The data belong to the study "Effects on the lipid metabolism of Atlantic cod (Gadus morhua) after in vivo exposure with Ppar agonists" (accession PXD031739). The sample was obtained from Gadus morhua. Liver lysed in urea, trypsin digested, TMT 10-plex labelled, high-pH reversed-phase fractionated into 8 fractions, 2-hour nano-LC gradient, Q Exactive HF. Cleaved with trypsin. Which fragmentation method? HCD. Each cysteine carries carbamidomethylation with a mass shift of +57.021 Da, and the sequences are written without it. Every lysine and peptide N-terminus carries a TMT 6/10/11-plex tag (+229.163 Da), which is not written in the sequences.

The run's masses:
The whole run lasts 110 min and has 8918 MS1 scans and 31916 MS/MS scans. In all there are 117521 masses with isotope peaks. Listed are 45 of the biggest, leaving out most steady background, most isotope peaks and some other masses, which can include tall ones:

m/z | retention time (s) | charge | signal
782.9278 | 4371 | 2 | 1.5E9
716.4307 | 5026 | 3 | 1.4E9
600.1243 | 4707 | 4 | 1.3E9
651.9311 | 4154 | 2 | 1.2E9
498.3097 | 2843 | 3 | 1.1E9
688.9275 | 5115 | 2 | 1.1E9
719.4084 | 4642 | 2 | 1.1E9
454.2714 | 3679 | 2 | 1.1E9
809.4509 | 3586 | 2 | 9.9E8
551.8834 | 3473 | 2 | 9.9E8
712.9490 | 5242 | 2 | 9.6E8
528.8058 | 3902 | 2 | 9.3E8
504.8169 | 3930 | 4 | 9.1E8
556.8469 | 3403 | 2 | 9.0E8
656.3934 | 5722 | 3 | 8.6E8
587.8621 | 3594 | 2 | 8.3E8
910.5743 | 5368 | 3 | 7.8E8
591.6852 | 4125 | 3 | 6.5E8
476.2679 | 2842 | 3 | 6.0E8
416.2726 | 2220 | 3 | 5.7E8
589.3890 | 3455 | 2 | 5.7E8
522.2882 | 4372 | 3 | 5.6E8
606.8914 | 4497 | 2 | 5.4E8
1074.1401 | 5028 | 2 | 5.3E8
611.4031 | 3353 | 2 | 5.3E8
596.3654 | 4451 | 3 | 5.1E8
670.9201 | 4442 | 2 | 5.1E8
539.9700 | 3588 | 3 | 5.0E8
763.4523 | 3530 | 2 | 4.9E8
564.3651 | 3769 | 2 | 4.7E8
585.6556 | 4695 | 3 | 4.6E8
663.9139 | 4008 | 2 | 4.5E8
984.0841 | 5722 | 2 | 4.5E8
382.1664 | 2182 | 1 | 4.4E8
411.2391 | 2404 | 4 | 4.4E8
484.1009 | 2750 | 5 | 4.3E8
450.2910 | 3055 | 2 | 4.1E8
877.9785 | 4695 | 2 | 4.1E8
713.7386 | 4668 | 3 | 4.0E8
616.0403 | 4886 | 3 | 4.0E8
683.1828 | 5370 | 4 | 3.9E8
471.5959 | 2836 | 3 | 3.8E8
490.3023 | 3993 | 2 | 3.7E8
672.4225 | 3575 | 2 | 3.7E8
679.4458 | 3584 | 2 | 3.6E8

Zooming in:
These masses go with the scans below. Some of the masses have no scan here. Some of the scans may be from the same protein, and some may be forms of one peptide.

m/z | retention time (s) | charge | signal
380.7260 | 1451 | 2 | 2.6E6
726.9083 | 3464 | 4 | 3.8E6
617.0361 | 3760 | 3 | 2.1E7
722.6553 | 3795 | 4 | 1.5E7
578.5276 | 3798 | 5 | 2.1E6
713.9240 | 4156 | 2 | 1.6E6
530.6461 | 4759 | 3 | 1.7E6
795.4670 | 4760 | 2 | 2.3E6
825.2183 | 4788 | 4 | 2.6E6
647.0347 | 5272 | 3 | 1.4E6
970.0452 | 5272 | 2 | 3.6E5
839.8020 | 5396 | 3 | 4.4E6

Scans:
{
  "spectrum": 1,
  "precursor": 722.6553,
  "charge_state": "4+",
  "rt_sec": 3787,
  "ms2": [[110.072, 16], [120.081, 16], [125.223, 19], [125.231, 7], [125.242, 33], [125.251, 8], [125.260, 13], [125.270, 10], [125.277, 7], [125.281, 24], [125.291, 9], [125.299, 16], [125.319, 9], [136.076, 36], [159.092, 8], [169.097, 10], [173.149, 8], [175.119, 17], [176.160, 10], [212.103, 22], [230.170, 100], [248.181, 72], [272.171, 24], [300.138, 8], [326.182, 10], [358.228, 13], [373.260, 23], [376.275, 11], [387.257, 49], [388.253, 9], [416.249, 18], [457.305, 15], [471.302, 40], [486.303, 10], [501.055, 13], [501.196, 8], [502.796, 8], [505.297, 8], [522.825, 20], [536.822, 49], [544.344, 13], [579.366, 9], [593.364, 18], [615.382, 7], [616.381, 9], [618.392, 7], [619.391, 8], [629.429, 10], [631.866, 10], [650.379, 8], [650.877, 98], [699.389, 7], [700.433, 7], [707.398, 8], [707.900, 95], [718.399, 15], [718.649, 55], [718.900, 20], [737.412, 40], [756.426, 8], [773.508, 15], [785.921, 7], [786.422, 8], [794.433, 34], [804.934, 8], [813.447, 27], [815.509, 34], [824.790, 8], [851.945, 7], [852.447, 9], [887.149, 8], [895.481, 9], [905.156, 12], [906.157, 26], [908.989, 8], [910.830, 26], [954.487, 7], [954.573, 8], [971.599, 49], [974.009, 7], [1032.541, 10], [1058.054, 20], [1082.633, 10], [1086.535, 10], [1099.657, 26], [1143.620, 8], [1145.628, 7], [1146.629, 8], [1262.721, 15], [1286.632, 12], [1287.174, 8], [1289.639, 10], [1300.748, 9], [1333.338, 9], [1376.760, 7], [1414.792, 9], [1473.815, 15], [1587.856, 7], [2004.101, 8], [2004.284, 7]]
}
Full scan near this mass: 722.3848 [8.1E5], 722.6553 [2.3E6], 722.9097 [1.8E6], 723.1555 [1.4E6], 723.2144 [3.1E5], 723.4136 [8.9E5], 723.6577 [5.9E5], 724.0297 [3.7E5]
Top candidate: WKPAMIDNPNYQGVWKPR [very high]
Annotated peaks: imm. Y = 136.076, imm. W = 159.092, internal PA = 169.097, y1 = 175.119, internal NP = 212.103, tag ion = 230.170, y2 = 272.171, internal PAM = 300.138, b2^2 = 387.257, a1 = 388.253, b1 = 416.249, b4^2 = 471.302, y6^2 = 486.303, b5^2 = 536.822, internal WK = 544.344, b6^2 = 593.364, y3 = 629.429, y8^2 = 631.866, b7^2 = 650.877, b8-NH3^2 = 699.389, internal GVWK = 700.433, b8^2 = 707.900, parent-NH3^4 = 718.399, y10^2 = 737.412, b9^2 = 756.426, b2 = 773.508, y11-NH3^2 = 785.921, y11-NH3^2+i = 786.422, y11^2 = 794.433, b10-NH3^2 = 804.934, b10^2 = 813.447, y4 = 815.509, y17^3 = 824.790, y12^2 = 851.945, y12^2+i = 852.447, y6-NH3 = 954.573, y6 = 971.599, y14^2 = 974.009, y16^2 = 1058.054, y7-NH3 = 1082.633, y7 = 1099.657, y8 = 1262.721, b7 = 1300.748, y9 = 1376.760, b8 = 1414.792, y10 = 1473.815, y11 = 1587.856

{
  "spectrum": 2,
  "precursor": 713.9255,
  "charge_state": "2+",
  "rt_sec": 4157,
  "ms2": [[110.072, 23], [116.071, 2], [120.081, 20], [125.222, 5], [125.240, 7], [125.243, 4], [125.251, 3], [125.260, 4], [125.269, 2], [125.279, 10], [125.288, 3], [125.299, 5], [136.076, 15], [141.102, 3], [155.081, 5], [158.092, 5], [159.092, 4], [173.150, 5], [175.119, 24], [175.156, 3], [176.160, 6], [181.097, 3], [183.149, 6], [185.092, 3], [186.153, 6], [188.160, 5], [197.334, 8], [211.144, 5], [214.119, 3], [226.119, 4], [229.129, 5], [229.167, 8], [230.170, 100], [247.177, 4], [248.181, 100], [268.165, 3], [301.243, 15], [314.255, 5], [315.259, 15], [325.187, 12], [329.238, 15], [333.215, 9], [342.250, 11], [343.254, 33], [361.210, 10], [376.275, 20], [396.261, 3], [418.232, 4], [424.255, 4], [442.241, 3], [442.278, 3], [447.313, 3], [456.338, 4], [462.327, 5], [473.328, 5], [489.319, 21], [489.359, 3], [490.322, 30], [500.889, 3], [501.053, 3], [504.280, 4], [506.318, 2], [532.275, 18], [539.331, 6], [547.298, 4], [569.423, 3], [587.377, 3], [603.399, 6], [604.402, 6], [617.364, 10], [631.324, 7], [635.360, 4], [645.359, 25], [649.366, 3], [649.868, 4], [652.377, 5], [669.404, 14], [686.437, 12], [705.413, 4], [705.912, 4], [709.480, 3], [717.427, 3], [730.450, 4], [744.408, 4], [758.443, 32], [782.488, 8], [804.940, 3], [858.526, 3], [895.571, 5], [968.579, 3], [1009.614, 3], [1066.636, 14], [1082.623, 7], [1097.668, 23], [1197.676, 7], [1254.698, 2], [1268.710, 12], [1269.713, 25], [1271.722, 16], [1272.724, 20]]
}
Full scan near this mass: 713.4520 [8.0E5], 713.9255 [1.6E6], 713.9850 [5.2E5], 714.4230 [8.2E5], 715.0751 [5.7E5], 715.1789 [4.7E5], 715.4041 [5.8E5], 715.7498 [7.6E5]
Top candidate: MGNILPLNVAR [very high]
Annotated peaks: y1-NH3 = 158.092, y1 = 175.119, y2-NH3 = 229.129, tag ion = 230.170, internal PLN = 325.187, a1 = 333.215, b1 = 361.210, b2 = 418.232, internal PLNV = 424.255, y4-NH3 = 442.241, a3 = 504.280, b3 = 532.275, a4 = 617.364, b4 = 645.359, y6-NH3 = 652.377, y6 = 669.404, parent-NH3^2 = 705.413, parent-NH3^2+i = 705.912, a5 = 730.450, b5 = 758.443, y7 = 782.488, y8 = 895.571, b7 = 968.579, y9 = 1009.614, y10 = 1066.636, b8 = 1082.623

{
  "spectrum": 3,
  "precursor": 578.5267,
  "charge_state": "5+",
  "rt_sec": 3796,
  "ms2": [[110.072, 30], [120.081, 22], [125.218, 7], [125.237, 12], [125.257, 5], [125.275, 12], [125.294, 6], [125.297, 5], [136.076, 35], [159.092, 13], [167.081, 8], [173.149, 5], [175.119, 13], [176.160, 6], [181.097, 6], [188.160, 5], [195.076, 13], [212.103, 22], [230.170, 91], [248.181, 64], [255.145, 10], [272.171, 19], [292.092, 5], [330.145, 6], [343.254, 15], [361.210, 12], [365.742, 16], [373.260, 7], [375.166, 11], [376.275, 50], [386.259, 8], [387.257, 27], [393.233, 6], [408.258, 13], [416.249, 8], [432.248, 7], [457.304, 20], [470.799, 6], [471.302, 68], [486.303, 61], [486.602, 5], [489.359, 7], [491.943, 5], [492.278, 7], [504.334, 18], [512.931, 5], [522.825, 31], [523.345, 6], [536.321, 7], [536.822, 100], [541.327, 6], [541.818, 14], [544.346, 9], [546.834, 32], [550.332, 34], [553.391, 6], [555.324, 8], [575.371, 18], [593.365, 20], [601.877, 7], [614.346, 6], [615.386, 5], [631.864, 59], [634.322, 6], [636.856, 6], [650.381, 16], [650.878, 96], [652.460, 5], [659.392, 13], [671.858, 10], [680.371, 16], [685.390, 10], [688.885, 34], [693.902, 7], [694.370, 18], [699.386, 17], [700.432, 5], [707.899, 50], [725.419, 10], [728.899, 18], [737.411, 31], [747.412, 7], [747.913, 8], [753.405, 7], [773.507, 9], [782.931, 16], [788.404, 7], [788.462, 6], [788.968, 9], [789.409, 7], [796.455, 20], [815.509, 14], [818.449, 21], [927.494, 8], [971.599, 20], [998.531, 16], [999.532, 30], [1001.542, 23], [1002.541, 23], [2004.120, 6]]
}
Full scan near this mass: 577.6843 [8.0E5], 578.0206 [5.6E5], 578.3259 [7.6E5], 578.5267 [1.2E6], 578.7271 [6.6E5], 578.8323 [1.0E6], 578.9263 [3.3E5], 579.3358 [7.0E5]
Top candidate: WKPAMIDNPNYQGVWKPR with an M+1 precursor [very high]
Annotated peaks: imm. Y = 136.076, imm. W = 159.092, y1 = 175.119, internal NP = 212.103, tag ion = 230.170, y2-NH3 = 255.145, y2 = 272.171, internal PNY = 375.166, b2^2 = 387.257, y4^2 = 408.258, b1 = 416.249, b4^2 = 471.302, y6^2 = 486.303, y10^3 = 491.943, y10^3+i = 492.278, b5^2 = 536.822, y7-NH3^2 = 541.818, internal WK = 544.346, y7^2 = 550.332, b6^2 = 593.365, y8^2 = 631.864, b7^2 = 650.878, y9-NH3^2 = 680.371, y9^2 = 688.885, b8-NH3^2 = 699.386, internal GVWK = 700.432, b8^2 = 707.899, y10-NH3^2 = 728.899, y10^2 = 737.411, b9-NH3^2 = 747.913, b2 = 773.507, y4 = 815.509, y6 = 971.599

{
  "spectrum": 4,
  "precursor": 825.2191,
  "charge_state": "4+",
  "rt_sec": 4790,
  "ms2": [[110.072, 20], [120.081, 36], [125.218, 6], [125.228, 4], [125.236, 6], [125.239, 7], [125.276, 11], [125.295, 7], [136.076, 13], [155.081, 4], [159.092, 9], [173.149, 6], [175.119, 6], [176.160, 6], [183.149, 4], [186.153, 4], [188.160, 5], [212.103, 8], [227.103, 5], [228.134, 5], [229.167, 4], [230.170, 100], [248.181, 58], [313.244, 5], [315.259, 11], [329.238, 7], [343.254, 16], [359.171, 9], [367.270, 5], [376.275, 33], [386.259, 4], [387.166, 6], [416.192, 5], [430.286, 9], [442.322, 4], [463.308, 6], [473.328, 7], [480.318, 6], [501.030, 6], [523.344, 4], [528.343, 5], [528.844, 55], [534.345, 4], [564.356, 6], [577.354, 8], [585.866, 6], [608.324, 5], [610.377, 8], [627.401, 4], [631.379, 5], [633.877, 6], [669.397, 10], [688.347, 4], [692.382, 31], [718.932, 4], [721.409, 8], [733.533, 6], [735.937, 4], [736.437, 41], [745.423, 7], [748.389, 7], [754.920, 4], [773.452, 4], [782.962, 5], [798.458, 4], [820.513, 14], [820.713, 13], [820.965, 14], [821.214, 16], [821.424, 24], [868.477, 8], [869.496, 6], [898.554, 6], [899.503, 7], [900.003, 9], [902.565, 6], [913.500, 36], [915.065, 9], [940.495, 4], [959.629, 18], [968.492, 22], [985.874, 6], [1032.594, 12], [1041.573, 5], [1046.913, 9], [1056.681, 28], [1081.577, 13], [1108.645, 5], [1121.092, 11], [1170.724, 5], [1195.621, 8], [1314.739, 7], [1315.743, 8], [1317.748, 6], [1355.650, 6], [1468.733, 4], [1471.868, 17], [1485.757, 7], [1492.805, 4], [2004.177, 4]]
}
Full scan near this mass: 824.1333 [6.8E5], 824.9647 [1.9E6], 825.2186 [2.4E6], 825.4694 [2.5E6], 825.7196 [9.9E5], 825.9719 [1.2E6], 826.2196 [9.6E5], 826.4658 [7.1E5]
Top candidate: LSFDEFLNCLKPGFNPPEKK with an M+1 precursor [very high]
Annotated peaks: imm. F = 120.081, internal PG = 155.081, internal NP = 212.103, internal PE = 227.103, internal LN = 228.134, tag ion = 230.170, a1 = 315.259, b1 = 343.254, internal FNP = 359.171, y2^2 = 367.270, y1 = 376.275, internal PGFN = 416.192, b2 = 430.286, y4^2 = 480.318, y5^2 = 528.844, b3 = 577.354, y6^2 = 585.866, y10^3 = 610.377, internal CLK = 631.379, b4 = 692.382, y2 = 733.533, y9^2 = 736.437, internal NCLK = 745.423, parent-NH3^4 = 820.713, parent-NH3^4+i = 820.965, parent-NH3^4+2i = 821.214, b5 = 821.424, b11^2 = 913.500, y10^2 = 915.065, a6 = 940.495, y4 = 959.629, b6 = 968.492, y5 = 1056.681, b7 = 1081.577, y13^2 = 1108.645, b15^2 = 1121.092, y6 = 1170.724, b8 = 1195.621, b9 = 1355.650, b10 = 1468.733, y9 = 1471.868

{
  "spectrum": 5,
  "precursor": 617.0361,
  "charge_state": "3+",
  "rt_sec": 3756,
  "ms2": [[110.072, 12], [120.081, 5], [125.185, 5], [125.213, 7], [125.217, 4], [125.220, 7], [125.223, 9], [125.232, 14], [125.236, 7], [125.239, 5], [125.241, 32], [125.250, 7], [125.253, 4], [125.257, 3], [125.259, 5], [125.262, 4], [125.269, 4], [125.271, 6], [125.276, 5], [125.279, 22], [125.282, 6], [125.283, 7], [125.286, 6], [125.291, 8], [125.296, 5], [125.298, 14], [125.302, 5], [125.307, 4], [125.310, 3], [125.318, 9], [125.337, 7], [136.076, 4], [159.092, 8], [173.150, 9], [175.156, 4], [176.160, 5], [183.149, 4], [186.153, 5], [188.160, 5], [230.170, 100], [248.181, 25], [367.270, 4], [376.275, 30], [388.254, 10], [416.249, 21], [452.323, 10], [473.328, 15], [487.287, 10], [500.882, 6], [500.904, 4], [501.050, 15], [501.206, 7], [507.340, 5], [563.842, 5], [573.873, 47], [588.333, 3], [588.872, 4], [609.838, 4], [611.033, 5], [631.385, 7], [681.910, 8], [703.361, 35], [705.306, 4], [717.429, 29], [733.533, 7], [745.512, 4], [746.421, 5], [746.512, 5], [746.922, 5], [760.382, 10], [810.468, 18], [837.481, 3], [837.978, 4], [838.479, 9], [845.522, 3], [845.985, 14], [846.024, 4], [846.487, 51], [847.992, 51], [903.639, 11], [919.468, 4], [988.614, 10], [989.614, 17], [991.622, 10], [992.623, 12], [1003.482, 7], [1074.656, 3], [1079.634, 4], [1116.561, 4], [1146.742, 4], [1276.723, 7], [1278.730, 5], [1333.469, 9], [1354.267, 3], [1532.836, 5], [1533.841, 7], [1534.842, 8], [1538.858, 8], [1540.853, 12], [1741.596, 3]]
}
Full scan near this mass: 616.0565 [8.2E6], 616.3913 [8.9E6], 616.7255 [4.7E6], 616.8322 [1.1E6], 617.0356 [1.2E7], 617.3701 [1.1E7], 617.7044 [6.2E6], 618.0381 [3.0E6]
Top candidate: WATDGWGLKK [very high]
Annotated peaks: imm. W = 159.092, tag ion = 230.170, y2^2 = 367.270, y1 = 376.275, a1 = 388.254, b1 = 416.249, y4^2 = 452.323, b2 = 487.287, y6^2 = 573.873, b3 = 588.333, parent-H2O^3 = 611.033, y7^2 = 631.385, y8^2 = 681.910, b4 = 703.361, y9^2 = 717.429, y2 = 733.533, b5 = 760.382, y4 = 903.639, b7 = 1003.482, b8 = 1116.561, y6 = 1146.742

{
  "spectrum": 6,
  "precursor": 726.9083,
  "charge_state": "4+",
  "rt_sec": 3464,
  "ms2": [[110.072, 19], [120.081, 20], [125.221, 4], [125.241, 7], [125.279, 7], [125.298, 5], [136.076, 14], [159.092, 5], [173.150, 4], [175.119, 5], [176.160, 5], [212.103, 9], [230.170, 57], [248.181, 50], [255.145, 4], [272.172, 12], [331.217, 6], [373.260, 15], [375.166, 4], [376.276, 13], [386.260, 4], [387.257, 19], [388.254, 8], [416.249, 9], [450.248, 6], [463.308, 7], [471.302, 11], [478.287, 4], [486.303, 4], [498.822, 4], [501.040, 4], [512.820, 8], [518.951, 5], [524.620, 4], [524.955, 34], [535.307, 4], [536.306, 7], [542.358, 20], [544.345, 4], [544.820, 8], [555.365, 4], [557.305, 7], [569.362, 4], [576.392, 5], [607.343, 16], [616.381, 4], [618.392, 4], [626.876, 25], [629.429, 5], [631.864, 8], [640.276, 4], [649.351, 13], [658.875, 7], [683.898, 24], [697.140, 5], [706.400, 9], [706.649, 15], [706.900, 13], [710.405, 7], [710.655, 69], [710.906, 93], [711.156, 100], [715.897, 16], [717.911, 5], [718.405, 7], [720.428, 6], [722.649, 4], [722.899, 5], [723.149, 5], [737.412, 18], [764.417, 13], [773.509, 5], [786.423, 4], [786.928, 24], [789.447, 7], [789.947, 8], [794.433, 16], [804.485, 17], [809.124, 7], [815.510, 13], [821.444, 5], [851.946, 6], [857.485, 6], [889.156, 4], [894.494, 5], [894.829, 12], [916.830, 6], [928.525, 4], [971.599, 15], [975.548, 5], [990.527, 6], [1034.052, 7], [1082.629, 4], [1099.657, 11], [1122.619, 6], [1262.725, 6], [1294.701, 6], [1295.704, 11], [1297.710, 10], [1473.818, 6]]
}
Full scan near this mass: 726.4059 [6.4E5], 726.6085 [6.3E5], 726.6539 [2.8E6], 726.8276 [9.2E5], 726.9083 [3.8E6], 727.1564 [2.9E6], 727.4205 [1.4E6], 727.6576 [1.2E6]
Top candidate: WKPAM[Oxidation]IDNPNYQGVWKPR with an M+1 precursor [very high]
Annotated peaks: imm. Y = 136.076, imm. W = 159.092, y1 = 175.119, tag ion = 230.170, y2-NH3 = 255.145, y2 = 272.172, internal PNY = 375.166, b2^2 = 387.257, a1 = 388.254, b1 = 416.249, b4^2 = 471.302, y6^2 = 486.303, b5-NH3^2 = 536.306, b5^2 = 544.820, y3 = 629.429, y8^2 = 631.864, b7^2 = 658.875, parent-CH4SO^4 = 710.655, parent-CH4SO^4+i = 710.906, parent-CH4SO^4+2i = 711.156, b8^2 = 715.897, y10^2 = 737.412, b9^2 = 764.417, b2 = 773.509, y11^2 = 794.433, y4 = 815.510, b10^2 = 821.444, y12^2 = 851.946, y6 = 971.599, y7-NH3 = 1082.629, y7 = 1099.657, y8 = 1262.725, y10 = 1473.818

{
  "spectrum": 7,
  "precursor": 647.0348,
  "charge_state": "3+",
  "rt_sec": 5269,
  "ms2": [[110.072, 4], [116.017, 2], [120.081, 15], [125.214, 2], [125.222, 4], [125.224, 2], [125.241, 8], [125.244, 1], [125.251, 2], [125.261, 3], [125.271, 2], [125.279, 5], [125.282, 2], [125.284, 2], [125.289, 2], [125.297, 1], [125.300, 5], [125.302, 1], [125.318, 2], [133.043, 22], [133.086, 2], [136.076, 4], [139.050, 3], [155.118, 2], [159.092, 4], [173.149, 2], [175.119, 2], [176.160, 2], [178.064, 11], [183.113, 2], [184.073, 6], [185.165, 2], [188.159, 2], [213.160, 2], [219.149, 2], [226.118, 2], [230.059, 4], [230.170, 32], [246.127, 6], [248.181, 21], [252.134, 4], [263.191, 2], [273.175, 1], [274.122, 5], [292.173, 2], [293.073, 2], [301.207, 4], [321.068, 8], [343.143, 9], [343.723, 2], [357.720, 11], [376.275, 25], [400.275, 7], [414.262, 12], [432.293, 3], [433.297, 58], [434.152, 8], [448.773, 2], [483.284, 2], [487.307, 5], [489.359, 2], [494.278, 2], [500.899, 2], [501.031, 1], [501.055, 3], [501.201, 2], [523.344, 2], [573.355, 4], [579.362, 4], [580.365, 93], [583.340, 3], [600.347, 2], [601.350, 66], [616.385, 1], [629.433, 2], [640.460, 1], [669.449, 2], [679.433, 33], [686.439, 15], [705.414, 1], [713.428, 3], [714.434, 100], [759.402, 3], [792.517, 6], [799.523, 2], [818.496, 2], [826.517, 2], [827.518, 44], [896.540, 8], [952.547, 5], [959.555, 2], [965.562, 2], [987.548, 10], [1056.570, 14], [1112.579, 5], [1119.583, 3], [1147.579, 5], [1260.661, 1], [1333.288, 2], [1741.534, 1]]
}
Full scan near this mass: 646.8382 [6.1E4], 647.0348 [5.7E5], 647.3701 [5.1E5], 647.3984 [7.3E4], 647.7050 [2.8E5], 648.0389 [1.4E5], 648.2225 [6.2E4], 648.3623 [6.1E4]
Top candidate: AVSNIICCLVFGK [very high]
Annotated peaks: imm. F = 120.081, imm. C(cam) = 133.043, internal LV-CO = 185.165, internal LV = 213.160, tag ion = 230.170, internal IC-CO = 246.127, internal IC = 274.122, internal CC-CO = 293.073, b1 = 301.207, internal CC = 321.068, y1 = 376.275, b2 = 400.275, y2 = 433.297, internal ICC = 434.152, b3 = 487.307, a4 = 573.355, y3 = 580.365, b4-H2O = 583.340, b4 = 601.350, y4 = 679.433, a5 = 686.439, b5 = 714.434, y5 = 792.517, a6 = 799.523, b6 = 827.518, y6 = 952.547, a7 = 959.555, b7 = 987.548, y7 = 1112.579, a8 = 1119.583, b8 = 1147.579, b9 = 1260.661

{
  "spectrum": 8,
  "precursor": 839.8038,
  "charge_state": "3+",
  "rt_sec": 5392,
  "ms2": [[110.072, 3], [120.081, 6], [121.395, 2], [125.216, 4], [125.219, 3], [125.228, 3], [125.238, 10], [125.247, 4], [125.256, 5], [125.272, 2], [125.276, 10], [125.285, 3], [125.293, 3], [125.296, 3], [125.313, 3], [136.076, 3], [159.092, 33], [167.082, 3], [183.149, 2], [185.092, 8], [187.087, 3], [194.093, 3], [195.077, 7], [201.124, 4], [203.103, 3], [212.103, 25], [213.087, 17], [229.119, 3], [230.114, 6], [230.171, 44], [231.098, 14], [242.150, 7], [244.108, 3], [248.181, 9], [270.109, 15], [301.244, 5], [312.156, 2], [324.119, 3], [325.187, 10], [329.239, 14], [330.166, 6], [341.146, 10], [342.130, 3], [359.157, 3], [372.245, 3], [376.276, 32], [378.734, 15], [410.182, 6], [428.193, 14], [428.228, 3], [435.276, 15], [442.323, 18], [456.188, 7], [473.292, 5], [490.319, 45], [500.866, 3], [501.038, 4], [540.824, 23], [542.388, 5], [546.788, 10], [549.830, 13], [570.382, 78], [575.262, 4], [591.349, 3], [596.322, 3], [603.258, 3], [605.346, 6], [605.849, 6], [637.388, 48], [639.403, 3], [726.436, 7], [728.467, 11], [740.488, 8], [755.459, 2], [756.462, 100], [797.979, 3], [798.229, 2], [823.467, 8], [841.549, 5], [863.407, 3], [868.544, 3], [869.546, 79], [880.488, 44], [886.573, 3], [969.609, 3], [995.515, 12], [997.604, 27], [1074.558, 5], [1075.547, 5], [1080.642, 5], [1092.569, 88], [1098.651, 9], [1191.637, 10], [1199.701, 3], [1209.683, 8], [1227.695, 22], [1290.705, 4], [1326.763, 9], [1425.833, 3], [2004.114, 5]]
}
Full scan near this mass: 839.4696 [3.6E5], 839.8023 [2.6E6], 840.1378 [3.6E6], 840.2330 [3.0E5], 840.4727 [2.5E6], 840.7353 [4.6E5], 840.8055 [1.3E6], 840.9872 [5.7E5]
Top candidate: VIQWLQTEVVPDGWFNK [very high]
Annotated peaks: imm. F = 120.081, imm. W = 159.092, internal PD-CO = 185.092, internal EV-CO = 201.124, internal TE-CO = 203.103, internal QT-H2O = 212.103, internal PD = 213.087, internal EV = 229.119, internal QT = 230.114, tag ion = 230.171, internal TE = 231.098, internal IQ = 242.150, internal GW = 244.108, internal PDG = 270.109, a1 = 301.244, internal VPD = 312.156, b1 = 329.239, internal TEV = 330.166, internal QTE-H2O = 341.146, internal QTE = 359.157, y1 = 376.276, internal IQW = 428.228, b2 = 442.323, internal PDGW = 456.188, y2-NH3 = 473.292, y2 = 490.319, a3 = 542.388, y7^2 = 546.788, b3 = 570.382, y8^2 = 596.322, internal PDGWF = 603.258, y3 = 637.388, a4 = 728.467, b4 = 756.462, y4 = 823.467, a5 = 841.549, b5 = 869.546, y5 = 880.488, a6 = 969.609, y6 = 995.515, b6 = 997.604, y7-H2O = 1074.558, y7-NH3 = 1075.547, b7-H2O = 1080.642, y7 = 1092.569, b7 = 1098.651, y8 = 1191.637, a8 = 1199.701, b8-H2O = 1209.683, b8 = 1227.695, y9 = 1290.705, b9 = 1326.763, b10 = 1425.833

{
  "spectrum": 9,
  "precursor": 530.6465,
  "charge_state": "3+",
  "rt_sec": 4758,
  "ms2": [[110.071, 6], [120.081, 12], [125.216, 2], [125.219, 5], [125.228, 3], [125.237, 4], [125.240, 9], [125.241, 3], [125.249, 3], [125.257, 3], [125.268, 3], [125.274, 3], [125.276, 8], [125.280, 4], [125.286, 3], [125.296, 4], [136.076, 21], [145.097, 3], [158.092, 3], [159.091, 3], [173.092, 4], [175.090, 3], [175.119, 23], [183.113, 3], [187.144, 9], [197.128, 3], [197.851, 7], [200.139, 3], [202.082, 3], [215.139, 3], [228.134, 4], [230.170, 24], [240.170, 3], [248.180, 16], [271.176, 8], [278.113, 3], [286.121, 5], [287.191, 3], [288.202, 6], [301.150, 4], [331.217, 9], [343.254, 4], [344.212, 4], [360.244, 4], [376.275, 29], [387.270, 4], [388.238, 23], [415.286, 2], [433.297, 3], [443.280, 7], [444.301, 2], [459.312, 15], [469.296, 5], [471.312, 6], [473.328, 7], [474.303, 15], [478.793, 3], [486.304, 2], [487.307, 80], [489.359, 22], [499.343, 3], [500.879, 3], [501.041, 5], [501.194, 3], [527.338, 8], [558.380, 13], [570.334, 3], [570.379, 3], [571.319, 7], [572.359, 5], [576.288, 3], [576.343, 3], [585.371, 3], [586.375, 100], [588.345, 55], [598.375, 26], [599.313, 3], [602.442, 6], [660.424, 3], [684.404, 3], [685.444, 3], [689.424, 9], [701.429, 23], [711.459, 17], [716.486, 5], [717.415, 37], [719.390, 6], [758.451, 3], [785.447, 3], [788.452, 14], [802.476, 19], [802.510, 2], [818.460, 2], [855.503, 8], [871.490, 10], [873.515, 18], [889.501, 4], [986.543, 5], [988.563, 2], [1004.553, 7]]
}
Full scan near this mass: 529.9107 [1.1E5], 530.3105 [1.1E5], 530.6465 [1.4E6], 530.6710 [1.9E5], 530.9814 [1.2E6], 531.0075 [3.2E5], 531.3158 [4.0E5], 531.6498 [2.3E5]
Top candidate: GTVVMATLNSVLR [very high]
Annotated peaks: internal AT-CO = 145.097, y1-NH3 = 158.092, internal AT = 173.092, y1 = 175.119, internal TL-CO = 187.144, internal TL-H2O = 197.128, internal LN-CO = 200.139, internal NS = 202.082, internal TL = 215.139, internal LN = 228.134, tag ion = 230.170, y2-NH3 = 271.176, b1 = 287.191, y2 = 288.202, internal NSV = 301.150, a2 = 360.244, y3 = 387.270, b2 = 388.238, a3 = 459.312, b3-H2O = 469.296, y4 = 474.303, b3 = 487.307, a4 = 558.380, y5-H2O = 570.334, y5-NH3 = 571.319, b4 = 586.375, y5 = 588.345, y6-NH3 = 684.404, a5 = 689.424, y6 = 701.429, b5 = 717.415, y7-NH3 = 785.447, b6 = 788.452, y7 = 802.476, y8-H2O = 855.503, b7-H2O = 871.490, y8 = 873.515, b7 = 889.501, y9-H2O = 986.543, y9 = 1004.553

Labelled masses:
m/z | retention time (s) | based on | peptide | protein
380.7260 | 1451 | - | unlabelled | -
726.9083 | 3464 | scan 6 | WKPAM[Oxidation]IDNPNYQGVWKPR with an M+1 precursor | CANX
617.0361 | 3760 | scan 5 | WATDGWGLKK | CANX
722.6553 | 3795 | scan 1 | WKPAMIDNPNYQGVWKPR | CANX
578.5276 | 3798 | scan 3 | WKPAMIDNPNYQGVWKPR with an M+1 precursor | CANX
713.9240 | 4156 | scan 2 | MGNILPLNVAR | Cytochrome P450 2J2-like (A0A8C5CZC5)
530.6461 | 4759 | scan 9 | GTVVMATLNSVLR | Cytochrome P450 2J2-like (A0A8C5CZC5)
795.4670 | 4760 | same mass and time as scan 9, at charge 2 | GTVVMATLNSVLR | Cytochrome P450 2J2-like (A0A8C5CZC5)
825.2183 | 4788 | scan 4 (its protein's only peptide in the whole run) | LSFDEFLNCLKPGFNPPEKK with an M+1 precursor | FSTL1 (rests on one peptide)
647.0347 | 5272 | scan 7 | AVSNIICCLVFGK | Cytochrome P450 2J2-like (A0A8C5CZC5)
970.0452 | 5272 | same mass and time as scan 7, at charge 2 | AVSNIICCLVFGK | Cytochrome P450 2J2-like (A0A8C5CZC5)
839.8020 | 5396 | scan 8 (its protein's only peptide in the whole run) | VIQWLQTEVVPDGWFNK | FSTL1 (rests on one peptide)

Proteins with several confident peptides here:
- Scans 1, 3, 5 and 6: 2 peptides of Calnexin (CANX, A0A8C5F3Z3). These scans cover residues 407-424 and 474-483 of its 632 residues.
- Scans 2, 7 and 9: 3 peptides of Cytochrome P450 2J2-like (LOC115555958, A0A8C5CZC5). These scans cover residues 184-196, 368-378 and 394-406 of its 498 residues.
- Scans 4 and 8: 2 peptides of Follistatin-related protein 1 (FSTL1, A0A8C5AGS0). These scans cover residues 122-138 and 210-229 of its 320 residues.